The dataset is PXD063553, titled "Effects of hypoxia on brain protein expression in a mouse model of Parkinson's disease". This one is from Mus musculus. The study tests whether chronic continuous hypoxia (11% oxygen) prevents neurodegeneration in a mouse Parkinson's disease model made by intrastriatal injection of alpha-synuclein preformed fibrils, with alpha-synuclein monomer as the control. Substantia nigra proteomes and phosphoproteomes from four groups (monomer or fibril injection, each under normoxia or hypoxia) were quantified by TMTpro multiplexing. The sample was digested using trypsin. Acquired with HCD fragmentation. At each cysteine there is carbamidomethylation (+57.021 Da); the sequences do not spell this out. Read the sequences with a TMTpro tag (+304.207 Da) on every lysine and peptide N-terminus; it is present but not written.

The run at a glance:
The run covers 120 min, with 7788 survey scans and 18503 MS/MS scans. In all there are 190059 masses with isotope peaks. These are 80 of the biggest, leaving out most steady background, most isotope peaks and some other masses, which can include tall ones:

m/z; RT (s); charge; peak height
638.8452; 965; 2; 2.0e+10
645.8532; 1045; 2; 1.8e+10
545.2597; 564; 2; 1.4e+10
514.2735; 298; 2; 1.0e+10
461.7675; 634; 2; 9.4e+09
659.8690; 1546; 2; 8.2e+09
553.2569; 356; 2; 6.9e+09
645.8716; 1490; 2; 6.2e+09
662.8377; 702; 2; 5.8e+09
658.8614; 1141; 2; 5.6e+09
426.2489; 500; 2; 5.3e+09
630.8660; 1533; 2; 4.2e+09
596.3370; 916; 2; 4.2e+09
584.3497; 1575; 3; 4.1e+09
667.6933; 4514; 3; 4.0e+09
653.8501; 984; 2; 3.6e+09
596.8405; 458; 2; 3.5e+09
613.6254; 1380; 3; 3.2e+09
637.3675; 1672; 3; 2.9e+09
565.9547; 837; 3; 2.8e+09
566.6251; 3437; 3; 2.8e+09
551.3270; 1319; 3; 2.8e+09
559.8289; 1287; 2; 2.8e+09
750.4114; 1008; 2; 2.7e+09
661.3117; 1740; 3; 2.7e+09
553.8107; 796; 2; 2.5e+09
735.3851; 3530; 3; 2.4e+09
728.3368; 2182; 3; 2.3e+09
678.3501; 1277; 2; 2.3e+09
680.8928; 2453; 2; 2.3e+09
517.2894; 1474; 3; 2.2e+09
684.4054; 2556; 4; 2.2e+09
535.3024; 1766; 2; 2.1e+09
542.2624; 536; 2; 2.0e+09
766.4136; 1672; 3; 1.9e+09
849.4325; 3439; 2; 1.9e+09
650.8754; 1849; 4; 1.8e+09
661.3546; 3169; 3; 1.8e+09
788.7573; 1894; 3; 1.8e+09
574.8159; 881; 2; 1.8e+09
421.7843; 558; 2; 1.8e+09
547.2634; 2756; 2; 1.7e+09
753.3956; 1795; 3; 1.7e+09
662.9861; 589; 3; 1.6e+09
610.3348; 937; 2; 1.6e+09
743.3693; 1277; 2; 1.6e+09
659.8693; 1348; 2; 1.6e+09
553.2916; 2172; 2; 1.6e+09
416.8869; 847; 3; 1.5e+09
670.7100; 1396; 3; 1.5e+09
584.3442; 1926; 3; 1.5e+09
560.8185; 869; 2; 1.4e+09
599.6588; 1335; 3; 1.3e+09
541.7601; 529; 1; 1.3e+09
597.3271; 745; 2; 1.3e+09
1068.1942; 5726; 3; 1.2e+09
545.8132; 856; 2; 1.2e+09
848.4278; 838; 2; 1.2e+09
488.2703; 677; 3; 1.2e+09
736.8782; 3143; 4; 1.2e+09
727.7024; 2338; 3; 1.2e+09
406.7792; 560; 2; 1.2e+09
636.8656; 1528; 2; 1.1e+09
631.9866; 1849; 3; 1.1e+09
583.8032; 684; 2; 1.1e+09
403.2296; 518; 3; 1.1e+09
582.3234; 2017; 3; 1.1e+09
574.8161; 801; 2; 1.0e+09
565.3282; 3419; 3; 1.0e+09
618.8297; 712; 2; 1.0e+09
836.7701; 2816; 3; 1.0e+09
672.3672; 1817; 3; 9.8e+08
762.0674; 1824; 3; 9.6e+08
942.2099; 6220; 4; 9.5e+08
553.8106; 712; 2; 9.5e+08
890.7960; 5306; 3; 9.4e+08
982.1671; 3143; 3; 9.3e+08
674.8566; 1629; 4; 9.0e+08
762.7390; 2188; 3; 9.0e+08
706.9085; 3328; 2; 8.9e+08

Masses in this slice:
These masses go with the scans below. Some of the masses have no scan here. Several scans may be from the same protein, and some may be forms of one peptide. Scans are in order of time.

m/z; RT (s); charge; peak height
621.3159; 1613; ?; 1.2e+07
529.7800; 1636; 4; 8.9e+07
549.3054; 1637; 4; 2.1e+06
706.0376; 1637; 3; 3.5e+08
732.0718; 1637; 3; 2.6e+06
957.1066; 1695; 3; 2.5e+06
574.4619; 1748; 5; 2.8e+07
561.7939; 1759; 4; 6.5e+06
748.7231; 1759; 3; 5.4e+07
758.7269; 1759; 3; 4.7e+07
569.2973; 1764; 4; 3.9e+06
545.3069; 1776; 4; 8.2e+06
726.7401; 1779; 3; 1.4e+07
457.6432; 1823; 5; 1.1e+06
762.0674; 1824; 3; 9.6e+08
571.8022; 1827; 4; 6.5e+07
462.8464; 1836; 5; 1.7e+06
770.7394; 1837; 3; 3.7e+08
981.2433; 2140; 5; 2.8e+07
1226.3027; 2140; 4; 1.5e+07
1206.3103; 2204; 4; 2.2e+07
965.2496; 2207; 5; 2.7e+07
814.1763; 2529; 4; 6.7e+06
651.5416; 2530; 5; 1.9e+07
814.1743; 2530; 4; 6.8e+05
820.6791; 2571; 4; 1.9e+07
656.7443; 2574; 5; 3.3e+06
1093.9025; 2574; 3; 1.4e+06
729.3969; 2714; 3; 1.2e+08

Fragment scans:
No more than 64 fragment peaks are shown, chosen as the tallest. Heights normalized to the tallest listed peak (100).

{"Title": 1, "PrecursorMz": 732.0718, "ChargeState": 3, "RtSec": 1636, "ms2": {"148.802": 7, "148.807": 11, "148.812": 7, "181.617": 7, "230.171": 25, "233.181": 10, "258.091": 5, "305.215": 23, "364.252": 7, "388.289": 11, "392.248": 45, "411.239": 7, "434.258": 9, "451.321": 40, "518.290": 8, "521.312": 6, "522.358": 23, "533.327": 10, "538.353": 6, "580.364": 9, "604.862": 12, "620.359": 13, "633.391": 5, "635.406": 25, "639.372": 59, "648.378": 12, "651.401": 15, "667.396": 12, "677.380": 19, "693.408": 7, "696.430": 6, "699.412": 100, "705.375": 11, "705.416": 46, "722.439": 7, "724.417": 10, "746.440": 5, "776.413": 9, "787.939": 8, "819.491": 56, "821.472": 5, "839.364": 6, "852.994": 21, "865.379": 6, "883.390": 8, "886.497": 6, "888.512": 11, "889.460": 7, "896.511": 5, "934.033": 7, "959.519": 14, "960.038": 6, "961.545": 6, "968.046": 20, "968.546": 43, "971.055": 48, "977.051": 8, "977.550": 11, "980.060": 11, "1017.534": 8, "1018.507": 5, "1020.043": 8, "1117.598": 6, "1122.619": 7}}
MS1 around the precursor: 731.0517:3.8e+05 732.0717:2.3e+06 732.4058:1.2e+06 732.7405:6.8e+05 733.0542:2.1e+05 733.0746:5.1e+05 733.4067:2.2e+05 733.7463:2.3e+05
Potential peptides:
#1 SPSEAKS(+79.97)PAEAK [99%]
Source protein: Neurofilament heavy polypeptide (Nefh, P19246)
Interpreted peaks: 451.321 y1 | 522.358 y2 | 651.401 y3 | 722.439 y4 | 819.491 y5 | 392.248 b1 | 705.375 b4 | 776.413 b5 | 604.862 b6 2+ | 633.391 y3-H2O | 705.416 y4-NH3 | 888.512 y6-H3PO4 | 696.430 y8-H3PO4 2+ | 852.994 y11-H3PO4 2+ | 639.372 b7-H3PO4 2+ | 787.939 b10-H3PO4 2+ | 364.252 a1 | 677.380 a4 | 699.412 p-H3PO4 3+ | 305.215 tag ion

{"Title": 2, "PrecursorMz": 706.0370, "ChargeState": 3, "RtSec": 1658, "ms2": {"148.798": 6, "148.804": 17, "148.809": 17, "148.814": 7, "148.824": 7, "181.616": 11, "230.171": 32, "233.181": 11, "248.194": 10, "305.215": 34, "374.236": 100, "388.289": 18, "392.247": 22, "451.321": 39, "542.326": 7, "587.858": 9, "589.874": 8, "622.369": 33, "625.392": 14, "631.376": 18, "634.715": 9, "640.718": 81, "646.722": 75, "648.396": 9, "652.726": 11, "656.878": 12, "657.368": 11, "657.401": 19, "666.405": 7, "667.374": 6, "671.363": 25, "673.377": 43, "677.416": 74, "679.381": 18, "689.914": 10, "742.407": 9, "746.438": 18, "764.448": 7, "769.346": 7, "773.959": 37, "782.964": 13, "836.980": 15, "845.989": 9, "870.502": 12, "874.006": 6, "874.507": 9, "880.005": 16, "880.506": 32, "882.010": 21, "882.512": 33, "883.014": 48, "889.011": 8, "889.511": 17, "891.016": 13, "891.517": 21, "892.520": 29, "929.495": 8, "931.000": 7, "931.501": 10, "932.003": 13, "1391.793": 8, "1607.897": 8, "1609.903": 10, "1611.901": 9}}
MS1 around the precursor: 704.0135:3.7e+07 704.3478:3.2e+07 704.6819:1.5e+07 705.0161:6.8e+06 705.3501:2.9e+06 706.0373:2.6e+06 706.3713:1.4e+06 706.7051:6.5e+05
Potential peptides:
#1 S(+79.97)PAEAKS(+79.97)PEK [99%]
Source protein: Neurofilament heavy polypeptide (Nefh, P19246)
Interpreted peaks: 451.321 y1 | 677.416 y3 | 769.346 b4 | 746.438 y4-H3PO4 | 589.874 y5-H3PO4 2+ | 625.392 y6-H3PO4 2+ | 689.914 y7-H3PO4 2+ | 773.959 y9-H3PO4 2+ | 542.326 b3-H3PO4 | 671.363 b4-H3PO4 | 742.407 b5-H3PO4 | 587.858 b6-H3PO4 2+ | 673.377 p-H3PO4 3+ | 305.215 tag ion

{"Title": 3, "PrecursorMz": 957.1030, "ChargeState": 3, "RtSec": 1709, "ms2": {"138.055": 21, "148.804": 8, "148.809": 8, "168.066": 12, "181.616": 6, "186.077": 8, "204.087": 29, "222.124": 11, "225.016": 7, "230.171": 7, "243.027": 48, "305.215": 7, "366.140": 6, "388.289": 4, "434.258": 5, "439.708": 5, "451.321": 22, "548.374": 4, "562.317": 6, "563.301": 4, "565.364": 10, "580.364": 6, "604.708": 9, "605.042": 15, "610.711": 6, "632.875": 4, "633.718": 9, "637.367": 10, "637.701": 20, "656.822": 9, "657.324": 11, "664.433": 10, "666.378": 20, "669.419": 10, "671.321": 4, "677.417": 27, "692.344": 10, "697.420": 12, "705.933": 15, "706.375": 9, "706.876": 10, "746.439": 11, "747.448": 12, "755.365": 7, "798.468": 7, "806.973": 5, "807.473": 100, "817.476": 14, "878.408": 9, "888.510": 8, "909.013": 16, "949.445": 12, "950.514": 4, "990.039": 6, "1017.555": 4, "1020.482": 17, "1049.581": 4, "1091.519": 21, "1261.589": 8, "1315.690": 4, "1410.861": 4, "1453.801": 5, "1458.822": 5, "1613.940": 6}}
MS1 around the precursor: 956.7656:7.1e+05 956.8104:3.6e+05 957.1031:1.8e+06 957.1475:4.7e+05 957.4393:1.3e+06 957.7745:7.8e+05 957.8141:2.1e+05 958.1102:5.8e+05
Potential peptides:
#1 EEEEGAAATS(+79.97)PPAEEAAS(+79.97)PEK with an M+1 precursor [90%]
#2 EEEEGAAAT(+79.97)SPPAEEAAS(+79.97)PEK with an M+1 precursor [5%]
Source protein: Neurofilament heavy polypeptide (Nefh, P19246)
Interpreted peaks for the first candidate: 451.321 y1 | 580.364 y2 | 677.417 y3 | 755.365 y11 2+ | 434.258 b1 | 563.301 b2 | 692.344 b3 | 878.408 b5 | 949.445 b6 | 1020.482 b7 | 1091.519 b8 | 746.439 y4-H3PO4 | 817.476 y5-H3PO4 | 888.510 y6-H3PO4 | 1017.555 y7-H3PO4 | 706.375 y11-H3PO4 2+ | 1261.589 b10-H3PO4 | 305.215 tag ion | 706.876 y11-H3PO4 2+ M+1 | 747.448 y4-H3PO4 M+1

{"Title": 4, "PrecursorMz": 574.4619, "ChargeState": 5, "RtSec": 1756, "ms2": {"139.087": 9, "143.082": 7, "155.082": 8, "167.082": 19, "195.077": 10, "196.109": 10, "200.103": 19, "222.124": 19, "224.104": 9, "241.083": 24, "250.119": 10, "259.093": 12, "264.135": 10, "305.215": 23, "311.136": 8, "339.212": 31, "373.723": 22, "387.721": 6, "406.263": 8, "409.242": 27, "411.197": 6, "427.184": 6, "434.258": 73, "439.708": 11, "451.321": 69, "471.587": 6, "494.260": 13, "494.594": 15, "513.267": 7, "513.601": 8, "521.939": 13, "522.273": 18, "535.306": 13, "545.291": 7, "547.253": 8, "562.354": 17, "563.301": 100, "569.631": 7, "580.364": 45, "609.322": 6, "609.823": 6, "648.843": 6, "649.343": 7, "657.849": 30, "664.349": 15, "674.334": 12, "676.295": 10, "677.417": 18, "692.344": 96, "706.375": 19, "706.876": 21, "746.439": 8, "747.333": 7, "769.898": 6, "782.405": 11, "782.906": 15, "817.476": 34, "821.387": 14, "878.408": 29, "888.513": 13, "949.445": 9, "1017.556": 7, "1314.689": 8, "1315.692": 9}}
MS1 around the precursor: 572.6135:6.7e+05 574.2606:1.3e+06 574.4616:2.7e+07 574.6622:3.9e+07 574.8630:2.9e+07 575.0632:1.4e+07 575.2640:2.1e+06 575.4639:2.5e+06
Potential peptides:
#1 EEEEGAAATS(+79.97)PPAEEAAS(+79.97)PEK [90%]
#2 EEEEGAAAT(+79.97)SPPAEEAAS(+79.97)PEK [10%]
Source protein: Neurofilament heavy polypeptide (Nefh, P19246)
Interpreted peaks for the first candidate: 451.321 y1 | 580.364 y2 | 677.417 y3 | 339.212 y3 2+ | 434.258 b1 | 563.301 b2 | 692.344 b3 | 821.387 b4 | 878.408 b5 | 949.445 b6 | 562.354 y2-H2O | 746.439 y4-H3PO4 | 373.723 y4-H3PO4 2+ | 817.476 y5-H3PO4 | 409.242 y5-H3PO4 2+ | 888.513 y6-H3PO4 | 1017.556 y7-H3PO4 | 609.322 y9-H3PO4 2+ | 1314.689 y10-H3PO4 | 657.849 y10-H3PO4 2+ | 706.375 y11-H3PO4 2+ | 545.291 b2-H2O | 674.334 b3-H2O | 406.263 a1 | 535.306 a2 | 664.349 a3 | 143.082 AA internal | 200.103 GAA internal | 241.083 EE-H2O internal | 259.093 EE internal | 427.184 PAEE internal | 305.215 tag ion | 609.823 y9-H3PO4 2+ M+1 | 706.876 y11-H3PO4 2+ M+1 | 1315.692 y10-H3PO4 M+1

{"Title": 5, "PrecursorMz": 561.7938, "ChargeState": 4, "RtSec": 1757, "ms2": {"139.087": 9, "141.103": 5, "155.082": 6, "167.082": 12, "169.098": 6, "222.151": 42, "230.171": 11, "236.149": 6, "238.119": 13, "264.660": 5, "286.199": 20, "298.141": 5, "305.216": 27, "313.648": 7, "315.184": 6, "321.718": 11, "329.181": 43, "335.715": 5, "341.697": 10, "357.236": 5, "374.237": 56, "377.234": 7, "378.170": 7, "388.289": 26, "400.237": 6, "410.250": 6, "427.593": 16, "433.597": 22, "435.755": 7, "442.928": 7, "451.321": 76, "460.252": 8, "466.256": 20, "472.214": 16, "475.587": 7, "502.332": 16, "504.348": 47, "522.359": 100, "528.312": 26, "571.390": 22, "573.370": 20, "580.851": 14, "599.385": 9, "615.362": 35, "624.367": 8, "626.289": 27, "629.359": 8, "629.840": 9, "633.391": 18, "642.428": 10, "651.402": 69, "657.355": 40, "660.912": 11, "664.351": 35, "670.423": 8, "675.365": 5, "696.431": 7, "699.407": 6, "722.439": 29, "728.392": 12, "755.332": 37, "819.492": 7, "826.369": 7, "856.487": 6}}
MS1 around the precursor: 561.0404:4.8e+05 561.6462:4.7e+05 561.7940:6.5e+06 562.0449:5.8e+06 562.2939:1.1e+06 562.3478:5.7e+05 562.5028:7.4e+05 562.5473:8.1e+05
Potential peptides:
#1 S(+79.97)PGEAKS(+79.97)PAEAK [99%]
Source protein: Neurofilament heavy polypeptide (Nefh, P19246)
Interpreted peaks: 451.321 y1 | 522.359 y2 | 651.402 y3 | 722.439 y4 | 819.492 y5 | 410.250 y5 2+ | 472.214 b1 | 626.289 b3 | 755.332 b4 | 826.369 b5 | 629.840 b6 2+ | 504.348 y2-H2O | 633.391 y3-H2O | 660.912 y7-H3PO4 2+ | 696.431 y8-H3PO4 2+ | 528.312 b3-H3PO4 | 657.355 b4-H3PO4 | 728.392 b5-H3PO4 | 580.851 b6-H3PO4 2+ | 664.351 b7-H3PO4 2+ | 141.103 PA-CO internal | 155.082 PG internal | 169.098 PA internal | 298.141 PAE internal | 305.216 tag ion

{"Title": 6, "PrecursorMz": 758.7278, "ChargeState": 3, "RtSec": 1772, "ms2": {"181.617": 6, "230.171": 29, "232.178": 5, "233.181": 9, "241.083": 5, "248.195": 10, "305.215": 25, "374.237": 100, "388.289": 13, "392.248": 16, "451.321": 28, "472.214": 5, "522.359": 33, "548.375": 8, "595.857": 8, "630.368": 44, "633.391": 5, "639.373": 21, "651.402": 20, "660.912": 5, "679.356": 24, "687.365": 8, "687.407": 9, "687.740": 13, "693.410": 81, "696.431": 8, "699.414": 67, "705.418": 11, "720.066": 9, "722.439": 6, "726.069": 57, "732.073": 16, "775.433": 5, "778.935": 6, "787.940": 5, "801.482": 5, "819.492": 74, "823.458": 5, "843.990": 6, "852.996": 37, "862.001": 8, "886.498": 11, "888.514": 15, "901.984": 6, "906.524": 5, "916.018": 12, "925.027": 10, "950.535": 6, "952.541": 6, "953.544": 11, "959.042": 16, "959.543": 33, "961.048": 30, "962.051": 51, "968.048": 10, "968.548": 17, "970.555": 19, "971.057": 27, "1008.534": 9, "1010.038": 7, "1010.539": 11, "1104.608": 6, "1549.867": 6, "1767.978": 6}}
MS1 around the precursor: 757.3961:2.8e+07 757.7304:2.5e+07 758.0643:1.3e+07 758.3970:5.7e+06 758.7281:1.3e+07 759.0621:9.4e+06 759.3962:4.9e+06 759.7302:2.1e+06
Compared with scan 1, the neutral mass is about 79.97 Da heavier. Shared peaks include scan 1's y1, y2, y3, y4 and y5. Moved by the same mass: that scan's b1 to 472.214.
Potential peptides:
#1 S(+79.97)PSEAKS(+79.97)PAEAK [99%]
Source protein: Neurofilament heavy polypeptide (Nefh, P19246)
Interpreted peaks: 451.321 y1 | 522.359 y2 | 651.402 y3 | 722.439 y4 | 819.492 y5 | 901.984 y11 2+ | 472.214 b1 | 633.391 y3-H2O | 705.418 y4-NH3 | 801.482 y5-H2O | 888.514 y6-H3PO4 | 660.912 y7-H3PO4 2+ | 696.431 y8-H3PO4 2+ | 852.996 y11-H3PO4 2+ | 687.365 b4-H3PO4 | 595.857 b6-H3PO4 2+ | 679.356 b7-H3PO4 2+ | 726.069 p-H3PO4 3+ | 305.215 tag ion

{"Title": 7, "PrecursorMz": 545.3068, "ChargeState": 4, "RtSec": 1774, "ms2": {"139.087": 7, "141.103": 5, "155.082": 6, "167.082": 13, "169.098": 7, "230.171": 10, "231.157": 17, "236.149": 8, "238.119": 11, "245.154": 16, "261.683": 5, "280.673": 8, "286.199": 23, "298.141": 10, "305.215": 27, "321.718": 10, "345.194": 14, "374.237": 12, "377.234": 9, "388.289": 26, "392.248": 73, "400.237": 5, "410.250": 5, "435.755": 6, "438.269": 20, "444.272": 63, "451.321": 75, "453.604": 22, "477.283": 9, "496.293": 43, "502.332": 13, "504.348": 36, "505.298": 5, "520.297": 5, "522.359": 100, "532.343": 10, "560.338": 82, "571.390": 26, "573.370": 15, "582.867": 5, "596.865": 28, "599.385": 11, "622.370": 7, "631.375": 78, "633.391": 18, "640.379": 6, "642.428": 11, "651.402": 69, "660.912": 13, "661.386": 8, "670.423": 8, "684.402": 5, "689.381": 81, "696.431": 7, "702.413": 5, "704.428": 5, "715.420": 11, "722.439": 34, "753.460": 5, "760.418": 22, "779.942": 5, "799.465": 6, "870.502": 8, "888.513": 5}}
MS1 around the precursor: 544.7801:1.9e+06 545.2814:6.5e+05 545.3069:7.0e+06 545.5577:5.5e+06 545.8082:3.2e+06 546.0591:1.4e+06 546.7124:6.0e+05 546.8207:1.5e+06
Potential peptides:
#1 SPAEAKS(+79.97)PAEAK [99%]
Source protein: Neurofilament heavy polypeptide (Nefh, P19246)
Interpreted peaks: 451.321 y1 | 522.359 y2 | 261.683 y2 2+ | 651.402 y3 | 722.439 y4 | 410.250 y5 2+ | 392.248 b1 | 560.338 b3 | 689.381 b4 | 760.418 b5 | 596.865 b6 2+ | 504.348 y2-H2O | 633.391 y3-H2O | 704.428 y4-H2O | 888.513 y6-H3PO4 | 660.912 y7-H3PO4 2+ | 696.431 y8-H3PO4 2+ | 631.375 b7-H3PO4 2+ | 715.420 b9-H3PO4 2+ | 779.942 b10-H3PO4 2+ | 532.343 a3 | 661.386 a4 | 141.103 PA-CO internal | 169.098 PA internal | 298.141 PAE internal | 305.215 tag ion

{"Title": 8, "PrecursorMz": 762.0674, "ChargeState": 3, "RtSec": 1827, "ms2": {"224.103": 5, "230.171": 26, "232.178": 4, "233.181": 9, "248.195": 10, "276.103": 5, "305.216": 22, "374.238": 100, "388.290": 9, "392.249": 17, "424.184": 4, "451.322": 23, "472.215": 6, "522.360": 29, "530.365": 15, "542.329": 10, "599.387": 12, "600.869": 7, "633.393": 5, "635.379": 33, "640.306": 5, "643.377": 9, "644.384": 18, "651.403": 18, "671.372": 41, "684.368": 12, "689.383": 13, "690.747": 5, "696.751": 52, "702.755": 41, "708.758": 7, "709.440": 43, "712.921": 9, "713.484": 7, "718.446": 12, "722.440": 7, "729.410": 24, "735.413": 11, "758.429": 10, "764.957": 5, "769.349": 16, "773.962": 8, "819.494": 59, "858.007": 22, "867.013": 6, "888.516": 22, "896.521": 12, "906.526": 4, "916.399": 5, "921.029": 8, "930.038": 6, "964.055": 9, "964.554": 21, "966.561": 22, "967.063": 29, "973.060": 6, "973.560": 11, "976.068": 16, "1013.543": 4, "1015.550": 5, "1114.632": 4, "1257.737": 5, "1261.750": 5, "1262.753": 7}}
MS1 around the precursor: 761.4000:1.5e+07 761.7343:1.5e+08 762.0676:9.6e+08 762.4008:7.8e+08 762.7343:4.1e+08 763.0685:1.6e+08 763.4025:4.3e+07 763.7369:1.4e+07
Potential peptides:
#1 S(+79.97)PAEPKS(+79.97)PAEAK [99%]
Source protein: Neurofilament heavy polypeptide (Nefh, P19246)
Interpreted peaks: 451.322 y1 | 522.360 y2 | 651.403 y3 | 722.440 y4 | 819.494 y5 | 758.429 y8 2+ | 472.215 b1 | 640.306 b3 | 769.349 b4 | 633.393 y3-H2O | 888.516 y6-H3PO4 | 709.440 y8-H3PO4 2+ | 773.962 y9-H3PO4 2+ | 858.007 y11-H3PO4 2+ | 542.329 b3-H3PO4 | 671.372 b4-H3PO4 | 600.869 b6-H3PO4 2+ | 684.368 b7-H3PO4 2+ | 729.410 p-H3PO4 3+ | 305.216 tag ion

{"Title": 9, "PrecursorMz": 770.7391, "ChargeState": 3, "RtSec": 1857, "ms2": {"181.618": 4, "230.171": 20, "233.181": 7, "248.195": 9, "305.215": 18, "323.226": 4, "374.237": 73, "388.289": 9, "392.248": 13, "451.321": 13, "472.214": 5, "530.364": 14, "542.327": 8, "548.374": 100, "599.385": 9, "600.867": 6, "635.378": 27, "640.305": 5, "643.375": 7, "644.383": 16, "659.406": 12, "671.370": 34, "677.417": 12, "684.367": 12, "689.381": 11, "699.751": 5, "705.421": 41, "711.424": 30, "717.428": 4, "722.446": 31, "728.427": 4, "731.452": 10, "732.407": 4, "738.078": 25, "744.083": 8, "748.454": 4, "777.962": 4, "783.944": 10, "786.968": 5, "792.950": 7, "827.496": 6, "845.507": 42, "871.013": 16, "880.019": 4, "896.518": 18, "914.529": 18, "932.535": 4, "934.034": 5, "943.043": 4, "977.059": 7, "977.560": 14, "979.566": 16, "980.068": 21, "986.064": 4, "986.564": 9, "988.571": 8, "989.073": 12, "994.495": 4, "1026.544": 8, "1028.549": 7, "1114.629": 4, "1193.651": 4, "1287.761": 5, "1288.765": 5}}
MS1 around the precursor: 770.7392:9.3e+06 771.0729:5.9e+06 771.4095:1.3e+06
Potential peptides:
#1 S(+79.97)PAEPKS(+79.97)PAEPK [99%]
Source protein: Neurofilament heavy polypeptide (Nefh, P19246)
Interpreted peaks: 451.321 y1 | 548.374 y2 | 677.417 y3 | 748.454 y4 | 845.507 y5 | 472.214 b1 | 640.305 b3 | 530.364 y2-H2O | 659.406 y3-H2O | 827.496 y5-H2O | 914.529 y6-H3PO4 | 994.495 y6-H2O | 722.446 y8-H3PO4 2+ | 786.968 y9-H3PO4 2+ | 871.013 y11-H3PO4 2+ | 542.327 b3-H3PO4 | 671.370 b4-H3PO4 | 600.867 b6-H3PO4 2+ | 684.367 b7-H3PO4 2+ | 738.078 p-H3PO4 3+ | 305.215 tag ion

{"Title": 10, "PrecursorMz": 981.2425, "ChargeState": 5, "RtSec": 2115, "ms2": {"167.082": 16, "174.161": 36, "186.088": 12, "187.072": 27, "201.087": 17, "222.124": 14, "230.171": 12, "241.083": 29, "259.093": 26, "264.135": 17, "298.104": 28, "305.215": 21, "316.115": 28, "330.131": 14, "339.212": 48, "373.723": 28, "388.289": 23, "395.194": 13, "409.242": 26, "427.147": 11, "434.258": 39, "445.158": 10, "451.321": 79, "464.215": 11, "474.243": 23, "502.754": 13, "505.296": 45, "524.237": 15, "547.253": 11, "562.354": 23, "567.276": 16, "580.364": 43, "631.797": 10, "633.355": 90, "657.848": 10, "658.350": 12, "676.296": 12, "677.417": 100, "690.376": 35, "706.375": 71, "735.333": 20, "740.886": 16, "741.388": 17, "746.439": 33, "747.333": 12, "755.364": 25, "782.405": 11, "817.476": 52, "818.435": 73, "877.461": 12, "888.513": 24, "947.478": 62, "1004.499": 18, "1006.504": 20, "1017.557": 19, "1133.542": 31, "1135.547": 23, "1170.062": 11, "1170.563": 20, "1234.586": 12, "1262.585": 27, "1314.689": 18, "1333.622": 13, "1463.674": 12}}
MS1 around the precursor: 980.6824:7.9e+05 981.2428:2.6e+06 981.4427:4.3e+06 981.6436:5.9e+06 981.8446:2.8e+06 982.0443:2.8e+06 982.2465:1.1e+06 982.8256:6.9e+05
Relative to scan 4, the neutral mass is about 2033.90 Da heavier. Recurring here: scan 4's b1, y1, y2, y3 and y3 2+.
Potential peptides:
#1 EAQGQEGEEAEEGEEKEEEEGAAATS(+79.97)PPAEEAAS(+79.97)PEK [90%]
#2 EAQGQEGEEAEEGEEKEEEEGAAAT(+79.97)SPPAEEAAS(+79.97)PEK [5%]
Source protein: Neurofilament heavy polypeptide (Nefh, P19246)
Interpreted peaks for the first candidate: 451.321 y1 | 580.364 y2 | 677.417 y3 | 339.212 y3 2+ | 755.364 y11 2+ | 434.258 b1 | 505.296 b2 | 633.355 b3 | 690.376 b4 | 818.435 b5 | 947.478 b6 | 1004.499 b7 | 1133.542 b8 | 1262.585 b9 | 1333.622 b10 | 1170.062 b16 2+ | 1234.586 b17 2+ | 562.354 y2-H2O | 746.439 y4-H3PO4 | 373.723 y4-H3PO4 2+ | 817.476 y5-H3PO4 | 409.242 y5-H3PO4 2+ | 888.513 y6-H3PO4 | 1017.557 y7-H3PO4 | 1314.689 y10-H3PO4 | 657.848 y10-H3PO4 2+ | 706.375 y11-H3PO4 2+ | 186.088 QG internal | 187.072 EG internal | 201.087 EA internal | 241.083 EE-H2O internal | 259.093 EE internal | 298.104 EGE-H2O internal | 316.115 EGE internal | 330.131 EEA internal | 395.194 PPAE internal | 445.158 EGEE internal | 524.237 PPAEE internal | 305.215 tag ion | 658.350 y10-H3PO4 2+ M+1 | 1170.563 b16 2+ M+1

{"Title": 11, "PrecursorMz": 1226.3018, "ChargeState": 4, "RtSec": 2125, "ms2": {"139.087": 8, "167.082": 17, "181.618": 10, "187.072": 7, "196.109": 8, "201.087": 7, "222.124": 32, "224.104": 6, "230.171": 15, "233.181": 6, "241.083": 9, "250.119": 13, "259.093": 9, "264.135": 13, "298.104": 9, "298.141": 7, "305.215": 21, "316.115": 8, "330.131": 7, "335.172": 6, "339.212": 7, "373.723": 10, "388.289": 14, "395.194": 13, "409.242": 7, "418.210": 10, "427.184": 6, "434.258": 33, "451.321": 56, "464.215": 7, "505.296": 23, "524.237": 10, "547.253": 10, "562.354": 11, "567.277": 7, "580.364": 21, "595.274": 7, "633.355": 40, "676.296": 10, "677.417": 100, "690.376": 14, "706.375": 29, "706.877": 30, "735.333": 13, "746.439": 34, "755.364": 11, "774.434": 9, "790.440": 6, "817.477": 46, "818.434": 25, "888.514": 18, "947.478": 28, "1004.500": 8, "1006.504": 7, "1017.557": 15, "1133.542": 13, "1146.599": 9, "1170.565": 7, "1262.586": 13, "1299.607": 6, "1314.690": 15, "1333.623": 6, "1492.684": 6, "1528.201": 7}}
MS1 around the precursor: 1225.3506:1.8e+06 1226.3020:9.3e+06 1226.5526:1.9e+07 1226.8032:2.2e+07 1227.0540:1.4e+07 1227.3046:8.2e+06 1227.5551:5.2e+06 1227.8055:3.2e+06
Same neutral mass as scan 10, in a different charge state and at about the same time. Recurring here: scan 10's b8, b9, b10, y1, y2, y3, y3 2+ and y11 2+.
Potential peptides:
#1 EAQGQEGEEAEEGEEKEEEEGAAATS(+79.97)PPAEEAAS(+79.97)PEK [90%]
#2 EAQGQEGEEAEEGEEKEEEEGAAAT(+79.97)SPPAEEAAS(+79.97)PEK [5%]
Source protein: Neurofilament heavy polypeptide (Nefh, P19246)
Interpreted peaks for the first candidate: 451.321 y1 | 580.364 y2 | 677.417 y3 | 339.212 y3 2+ | 755.364 y11 2+ | 434.258 b1 | 505.296 b2 | 633.355 b3 | 690.376 b4 | 818.434 b5 | 947.478 b6 | 1004.500 b7 | 1133.542 b8 | 1262.586 b9 | 1333.623 b10 | 562.354 y2-H2O | 746.439 y4-H3PO4 | 373.723 y4-H3PO4 2+ | 817.477 y5-H3PO4 | 409.242 y5-H3PO4 2+ | 888.514 y6-H3PO4 | 1017.557 y7-H3PO4 | 1146.599 y8-H3PO4 | 1314.690 y10-H3PO4 | 1492.684 y11-NH3 | 706.375 y11-H3PO4 2+ | 790.440 a5 | 187.072 EG internal | 201.087 EA internal | 241.083 EE-H2O internal | 259.093 EE internal | 298.104 EGE-H2O internal | 298.141 PAE internal | 316.115 EGE internal | 330.131 EEA internal | 395.194 PPAE internal | 427.184 PAEE internal | 524.237 PPAEE internal | 595.274 PPAEEA internal | 305.215 tag ion | 706.877 y11-H3PO4 2+ M+1

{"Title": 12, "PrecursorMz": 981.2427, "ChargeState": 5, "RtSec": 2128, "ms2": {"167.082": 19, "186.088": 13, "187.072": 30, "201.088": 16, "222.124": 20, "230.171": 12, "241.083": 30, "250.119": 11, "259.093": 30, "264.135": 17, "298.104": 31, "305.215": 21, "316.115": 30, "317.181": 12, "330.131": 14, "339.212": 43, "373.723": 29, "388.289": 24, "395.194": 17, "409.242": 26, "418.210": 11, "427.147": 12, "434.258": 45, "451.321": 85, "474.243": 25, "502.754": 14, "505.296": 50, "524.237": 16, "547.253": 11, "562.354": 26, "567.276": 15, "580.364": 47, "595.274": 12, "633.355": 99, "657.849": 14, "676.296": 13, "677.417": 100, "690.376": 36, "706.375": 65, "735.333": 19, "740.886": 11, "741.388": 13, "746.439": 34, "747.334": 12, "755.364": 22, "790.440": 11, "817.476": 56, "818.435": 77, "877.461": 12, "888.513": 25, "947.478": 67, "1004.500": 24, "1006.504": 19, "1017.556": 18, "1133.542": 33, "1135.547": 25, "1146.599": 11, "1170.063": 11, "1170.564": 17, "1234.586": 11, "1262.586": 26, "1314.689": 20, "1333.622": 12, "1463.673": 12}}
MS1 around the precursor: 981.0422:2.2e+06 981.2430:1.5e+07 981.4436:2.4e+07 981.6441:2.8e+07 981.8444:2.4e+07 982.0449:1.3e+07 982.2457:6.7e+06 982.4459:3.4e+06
Same neutral mass as scan 11, at another charge and at about the same time. The peaks in common include that scan's b8, b9, b10, y1, y2, y3, y3 2+ and y11 2+.
Potential peptides:
#1 EAQGQEGEEAEEGEEKEEEEGAAATS(+79.97)PPAEEAAS(+79.97)PEK [90%]
#2 EAQGQEGEEAEEGEEKEEEEGAAAT(+79.97)SPPAEEAAS(+79.97)PEK [5%]
Source protein: Neurofilament heavy polypeptide (Nefh, P19246)
Interpreted peaks for the first candidate: 451.321 y1 | 580.364 y2 | 677.417 y3 | 339.212 y3 2+ | 755.364 y11 2+ | 434.258 b1 | 505.296 b2 | 633.355 b3 | 690.376 b4 | 818.435 b5 | 947.478 b6 | 1004.500 b7 | 1133.542 b8 | 1262.586 b9 | 1333.622 b10 | 1170.063 b16 2+ | 1234.586 b17 2+ | 562.354 y2-H2O | 746.439 y4-H3PO4 | 373.723 y4-H3PO4 2+ | 817.476 y5-H3PO4 | 409.242 y5-H3PO4 2+ | 888.513 y6-H3PO4 | 1017.556 y7-H3PO4 | 1146.599 y8-H3PO4 | 1314.689 y10-H3PO4 | 657.849 y10-H3PO4 2+ | 706.375 y11-H3PO4 2+ | 790.440 a5 | 186.088 QG internal | 187.072 EG internal | 201.088 EA internal | 241.083 EE-H2O internal | 259.093 EE internal | 298.104 EGE-H2O internal | 316.115 EGE internal | 330.131 EEA internal | 395.194 PPAE internal | 524.237 PPAEE internal | 595.274 PPAEEA internal | 305.215 tag ion | 1170.564 b16 2+ M+1

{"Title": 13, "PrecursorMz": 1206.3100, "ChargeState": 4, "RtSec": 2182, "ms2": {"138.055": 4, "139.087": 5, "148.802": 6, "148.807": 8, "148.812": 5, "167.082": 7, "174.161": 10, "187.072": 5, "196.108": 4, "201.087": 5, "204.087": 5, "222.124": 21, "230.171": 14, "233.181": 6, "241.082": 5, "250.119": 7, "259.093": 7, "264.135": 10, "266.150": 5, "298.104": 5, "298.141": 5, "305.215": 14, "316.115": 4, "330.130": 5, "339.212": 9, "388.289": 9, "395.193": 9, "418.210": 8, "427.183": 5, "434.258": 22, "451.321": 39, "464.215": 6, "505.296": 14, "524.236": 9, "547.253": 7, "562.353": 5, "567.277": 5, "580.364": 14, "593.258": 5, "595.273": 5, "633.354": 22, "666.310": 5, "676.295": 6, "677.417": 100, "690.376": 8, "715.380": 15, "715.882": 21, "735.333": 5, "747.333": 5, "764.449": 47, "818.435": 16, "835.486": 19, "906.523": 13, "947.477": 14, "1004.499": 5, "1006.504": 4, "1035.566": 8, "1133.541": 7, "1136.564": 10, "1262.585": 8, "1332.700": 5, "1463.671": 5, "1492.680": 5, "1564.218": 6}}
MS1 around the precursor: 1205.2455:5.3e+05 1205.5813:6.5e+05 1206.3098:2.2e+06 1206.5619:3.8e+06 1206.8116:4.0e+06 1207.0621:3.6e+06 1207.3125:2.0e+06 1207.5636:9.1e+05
Against scan 10, the neutral mass is about 79.97 Da lighter. The peaks in common include scan 10's b6, b7, b8, b9, y1, y2, y3 and y3 2+. Shifted by that mass, divided by the ion's charge: scan 10's y11 2+ to 715.380.
Potential peptides:
#1 EAQGQEGEEAEEGEEKEEEEGAAATS(+79.97)PPAEEAASPEK [90%]
#2 EAQGQEGEEAEEGEEKEEEEGAAAT(+79.97)SPPAEEAASPEK [10%]
Source protein: Neurofilament heavy polypeptide (Nefh, P19246)
Interpreted peaks for the first candidate: 451.321 y1 | 580.364 y2 | 677.417 y3 | 339.212 y3 2+ | 764.449 y4 | 835.486 y5 | 906.523 y6 | 1035.566 y7 | 1332.700 y10 | 715.380 y11 2+ | 1463.671 y36 3+ | 434.258 b1 | 505.296 b2 | 633.354 b3 | 690.376 b4 | 818.435 b5 | 947.477 b6 | 1004.499 b7 | 1133.541 b8 | 1262.585 b9 | 562.353 y2-H2O | 187.072 EG internal | 201.087 EA internal | 241.082 EE-H2O internal | 259.093 EE internal | 266.150 PPA internal | 298.104 EGE-H2O internal | 298.141 PAE internal | 316.115 EGE internal | 330.130 EEA internal | 395.193 PPAE internal | 427.183 PAEE internal | 524.236 PPAEE internal | 595.273 PPAEEA internal | 305.215 tag ion | 715.882 y11 2+ M+1

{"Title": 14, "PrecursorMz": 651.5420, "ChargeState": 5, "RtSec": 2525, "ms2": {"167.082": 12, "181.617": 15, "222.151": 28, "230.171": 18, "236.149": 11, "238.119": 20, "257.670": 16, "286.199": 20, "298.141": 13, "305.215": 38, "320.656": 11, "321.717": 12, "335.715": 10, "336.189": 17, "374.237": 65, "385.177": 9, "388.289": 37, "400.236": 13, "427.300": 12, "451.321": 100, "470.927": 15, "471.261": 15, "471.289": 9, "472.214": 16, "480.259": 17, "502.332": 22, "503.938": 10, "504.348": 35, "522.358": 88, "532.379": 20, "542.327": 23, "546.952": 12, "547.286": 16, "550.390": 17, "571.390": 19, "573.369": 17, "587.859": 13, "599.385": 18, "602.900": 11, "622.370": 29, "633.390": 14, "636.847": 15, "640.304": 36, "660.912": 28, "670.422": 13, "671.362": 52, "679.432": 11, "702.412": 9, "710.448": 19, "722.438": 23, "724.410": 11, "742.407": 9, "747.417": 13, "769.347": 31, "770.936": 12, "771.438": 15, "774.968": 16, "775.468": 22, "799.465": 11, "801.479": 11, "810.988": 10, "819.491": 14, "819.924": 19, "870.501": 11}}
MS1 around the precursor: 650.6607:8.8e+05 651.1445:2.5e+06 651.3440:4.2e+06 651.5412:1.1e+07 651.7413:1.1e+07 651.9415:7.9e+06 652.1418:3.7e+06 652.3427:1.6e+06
Potential peptides:
#1 S(+79.97)PAEAKS(+79.97)PAEVKS(+79.97)PAEAK [99%]
Source protein: Neurofilament heavy polypeptide (Nefh, P19246)
Interpreted peaks: 451.321 y1 | 522.358 y2 | 722.438 y4 | 819.491 y5 | 472.214 b1 | 640.304 b3 | 769.347 b4 | 636.847 b6 2+ | 504.348 y2-H2O | 633.390 y3-H2O | 801.479 y5-H2O | 660.912 y7-H3PO4 2+ | 710.448 y8-H3PO4 2+ | 774.968 y9-H3PO4 2+ | 471.289 b2-H3PO4 | 542.327 b3-H3PO4 | 742.407 b5-H3PO4 | 587.859 b6-H3PO4 2+ | 819.924 b10-H3PO4 2+ | 298.141 PAE internal | 532.379 VK internal | 305.215 tag ion | 775.468 y9-H3PO4 2+ M+1

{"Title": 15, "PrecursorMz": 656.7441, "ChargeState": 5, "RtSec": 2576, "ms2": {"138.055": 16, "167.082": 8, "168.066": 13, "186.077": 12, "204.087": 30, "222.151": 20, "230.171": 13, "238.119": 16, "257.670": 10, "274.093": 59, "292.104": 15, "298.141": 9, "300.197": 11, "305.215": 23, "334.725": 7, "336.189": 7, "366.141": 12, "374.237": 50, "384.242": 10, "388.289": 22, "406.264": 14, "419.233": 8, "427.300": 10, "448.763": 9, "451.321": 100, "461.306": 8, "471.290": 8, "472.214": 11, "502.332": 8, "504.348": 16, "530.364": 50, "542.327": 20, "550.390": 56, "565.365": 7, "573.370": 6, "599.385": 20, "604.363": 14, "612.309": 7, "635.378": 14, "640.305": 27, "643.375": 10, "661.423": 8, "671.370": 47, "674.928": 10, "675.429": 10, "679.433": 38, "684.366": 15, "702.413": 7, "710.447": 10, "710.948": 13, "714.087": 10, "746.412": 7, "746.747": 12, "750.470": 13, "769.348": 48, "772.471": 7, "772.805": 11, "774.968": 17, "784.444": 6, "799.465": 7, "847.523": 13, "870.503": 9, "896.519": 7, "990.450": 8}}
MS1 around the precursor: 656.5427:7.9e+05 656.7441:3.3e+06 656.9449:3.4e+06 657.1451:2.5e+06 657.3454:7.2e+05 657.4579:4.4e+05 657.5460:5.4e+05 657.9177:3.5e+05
Compared with scan 8, this peptide measures about 995.50 Da heavier. Recurring here: scan 8's b1, b3, b4 and y1.
Potential peptides:
#1 S(+79.97)PAEPKS(+79.97)PAEAKS(+79.97)PAEVK [99%]
Source protein: Neurofilament heavy polypeptide (Nefh, P19246)
Interpreted peaks: 451.321 y1 | 550.390 y2 | 679.433 y3 | 750.470 y4 | 847.523 y5 | 472.214 b1 | 640.305 b3 | 769.348 b4 | 661.423 y3-H2O | 674.928 y7-H3PO4 2+ | 710.447 y8-H3PO4 2+ | 774.968 y9-H3PO4 2+ | 471.290 b2-H3PO4 | 542.327 b3-H3PO4 | 671.370 b4-H3PO4 | 684.366 b7-H3PO4 2+ | 612.309 a3 | 298.141 PAE internal | 504.348 AK internal | 530.364 PK internal | 305.215 tag ion | 675.429 y7-H3PO4 2+ M+1 | 710.948 y8-H3PO4 2+ M+1

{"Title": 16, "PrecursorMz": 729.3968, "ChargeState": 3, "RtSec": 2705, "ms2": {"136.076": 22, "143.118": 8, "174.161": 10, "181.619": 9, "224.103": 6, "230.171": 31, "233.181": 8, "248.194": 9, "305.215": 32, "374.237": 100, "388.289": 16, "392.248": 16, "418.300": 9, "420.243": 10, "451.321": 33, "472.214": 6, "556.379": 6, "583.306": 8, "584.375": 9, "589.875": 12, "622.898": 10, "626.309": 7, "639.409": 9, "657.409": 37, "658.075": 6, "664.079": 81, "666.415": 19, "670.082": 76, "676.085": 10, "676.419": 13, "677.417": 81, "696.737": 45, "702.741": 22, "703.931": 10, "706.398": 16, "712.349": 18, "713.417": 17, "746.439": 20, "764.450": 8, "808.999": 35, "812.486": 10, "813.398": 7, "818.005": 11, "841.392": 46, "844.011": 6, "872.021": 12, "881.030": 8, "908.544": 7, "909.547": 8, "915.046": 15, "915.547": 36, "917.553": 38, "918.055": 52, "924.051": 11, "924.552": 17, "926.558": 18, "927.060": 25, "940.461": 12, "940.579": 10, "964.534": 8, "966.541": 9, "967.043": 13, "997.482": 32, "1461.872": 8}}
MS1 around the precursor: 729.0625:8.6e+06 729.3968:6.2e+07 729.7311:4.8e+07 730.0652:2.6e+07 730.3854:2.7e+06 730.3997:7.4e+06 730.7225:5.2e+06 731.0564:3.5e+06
Potential peptides:
#1 S(+79.97)PIEVKS(+79.97)PEK [99%]
Source protein: Neurofilament heavy polypeptide (Nefh, P19246)
Interpreted peaks: 451.321 y1 | 677.417 y3 | 472.214 b1 | 746.439 y4-H3PO4 | 589.875 y5-H3PO4 2+ | 639.409 y6-H3PO4 2+ | 703.931 y7-H3PO4 2+ | 808.999 y9-H3PO4 2+ | 584.375 b3-H3PO4 | 713.417 b4-H3PO4 | 812.486 b5-H3PO4 | 622.898 b6-H3PO4 2+ | 706.398 b7-H3PO4 2+ | 696.737 p-H3PO4 3+ | 305.215 tag ion

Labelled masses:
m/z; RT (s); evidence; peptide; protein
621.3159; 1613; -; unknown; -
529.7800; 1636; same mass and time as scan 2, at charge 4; S(+79.97)PAEAKS(+79.97)PEK; Nefh
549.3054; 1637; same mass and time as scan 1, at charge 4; SPSEAKS(+79.97)PAEAK; Nefh
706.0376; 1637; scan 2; S(+79.97)PAEAKS(+79.97)PEK; Nefh
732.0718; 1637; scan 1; SPSEAKS(+79.97)PAEAK; Nefh
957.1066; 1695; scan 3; EEEEGAAATS(+79.97)PPAEEAAS(+79.97)PEK with an M+1 precursor (site uncertain); Nefh
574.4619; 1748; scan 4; EEEEGAAATS(+79.97)PPAEEAAS(+79.97)PEK (site uncertain); Nefh
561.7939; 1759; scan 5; S(+79.97)PGEAKS(+79.97)PAEAK; Nefh
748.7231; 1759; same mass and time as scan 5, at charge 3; S(+79.97)PGEAKS(+79.97)PAEAK; Nefh
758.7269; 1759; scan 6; S(+79.97)PSEAKS(+79.97)PAEAK; Nefh
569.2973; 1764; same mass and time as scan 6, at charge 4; S(+79.97)PSEAKS(+79.97)PAEAK; Nefh
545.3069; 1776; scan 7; SPAEAKS(+79.97)PAEAK; Nefh
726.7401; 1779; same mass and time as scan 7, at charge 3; SPAEAKS(+79.97)PAEAK; Nefh
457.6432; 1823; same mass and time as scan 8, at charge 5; S(+79.97)PAEPKS(+79.97)PAEAK; Nefh
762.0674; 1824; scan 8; S(+79.97)PAEPKS(+79.97)PAEAK; Nefh
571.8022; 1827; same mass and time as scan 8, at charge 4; S(+79.97)PAEPKS(+79.97)PAEAK; Nefh
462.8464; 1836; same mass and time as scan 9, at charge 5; S(+79.97)PAEPKS(+79.97)PAEPK; Nefh
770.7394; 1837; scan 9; S(+79.97)PAEPKS(+79.97)PAEPK; Nefh
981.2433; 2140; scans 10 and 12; EAQGQEGEEAEEGEEKEEEEGAAATS(+79.97)PPAEEAAS(+79.97)PEK (site uncertain); Nefh
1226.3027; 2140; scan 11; EAQGQEGEEAEEGEEKEEEEGAAATS(+79.97)PPAEEAAS(+79.97)PEK (site uncertain); Nefh
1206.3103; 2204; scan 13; EAQGQEGEEAEEGEEKEEEEGAAATS(+79.97)PPAEEAASPEK (site uncertain); Nefh
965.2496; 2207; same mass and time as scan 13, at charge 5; EAQGQEGEEAEEGEEKEEEEGAAATS(+79.97)PPAEEAASPEK (site uncertain); Nefh
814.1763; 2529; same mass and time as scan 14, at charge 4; S(+79.97)PAEAKS(+79.97)PAEVKS(+79.97)PAEAK; Nefh
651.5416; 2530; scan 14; S(+79.97)PAEAKS(+79.97)PAEVKS(+79.97)PAEAK; Nefh
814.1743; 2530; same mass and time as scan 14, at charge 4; S(+79.97)PAEAKS(+79.97)PAEVKS(+79.97)PAEAK; Nefh
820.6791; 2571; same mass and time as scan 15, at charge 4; S(+79.97)PAEPKS(+79.97)PAEAKS(+79.97)PAEVK; Nefh
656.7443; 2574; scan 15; S(+79.97)PAEPKS(+79.97)PAEAKS(+79.97)PAEVK; Nefh
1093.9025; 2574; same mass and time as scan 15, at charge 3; S(+79.97)PAEPKS(+79.97)PAEAKS(+79.97)PAEVK; Nefh
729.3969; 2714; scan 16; S(+79.97)PIEVKS(+79.97)PEK; Nefh

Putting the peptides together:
- Scans 1, 2, 3, 4, 5, 6, 7, 8, 9, 10, 11, 12, 13, 14, 15 and 16: 11 peptides of Neurofilament heavy polypeptide (Nefh, P19246). These scans cover residues 475-511, 529-540, 559-576, 595-612, 685-708, 763-772 and 783-792 of its 1090 residues.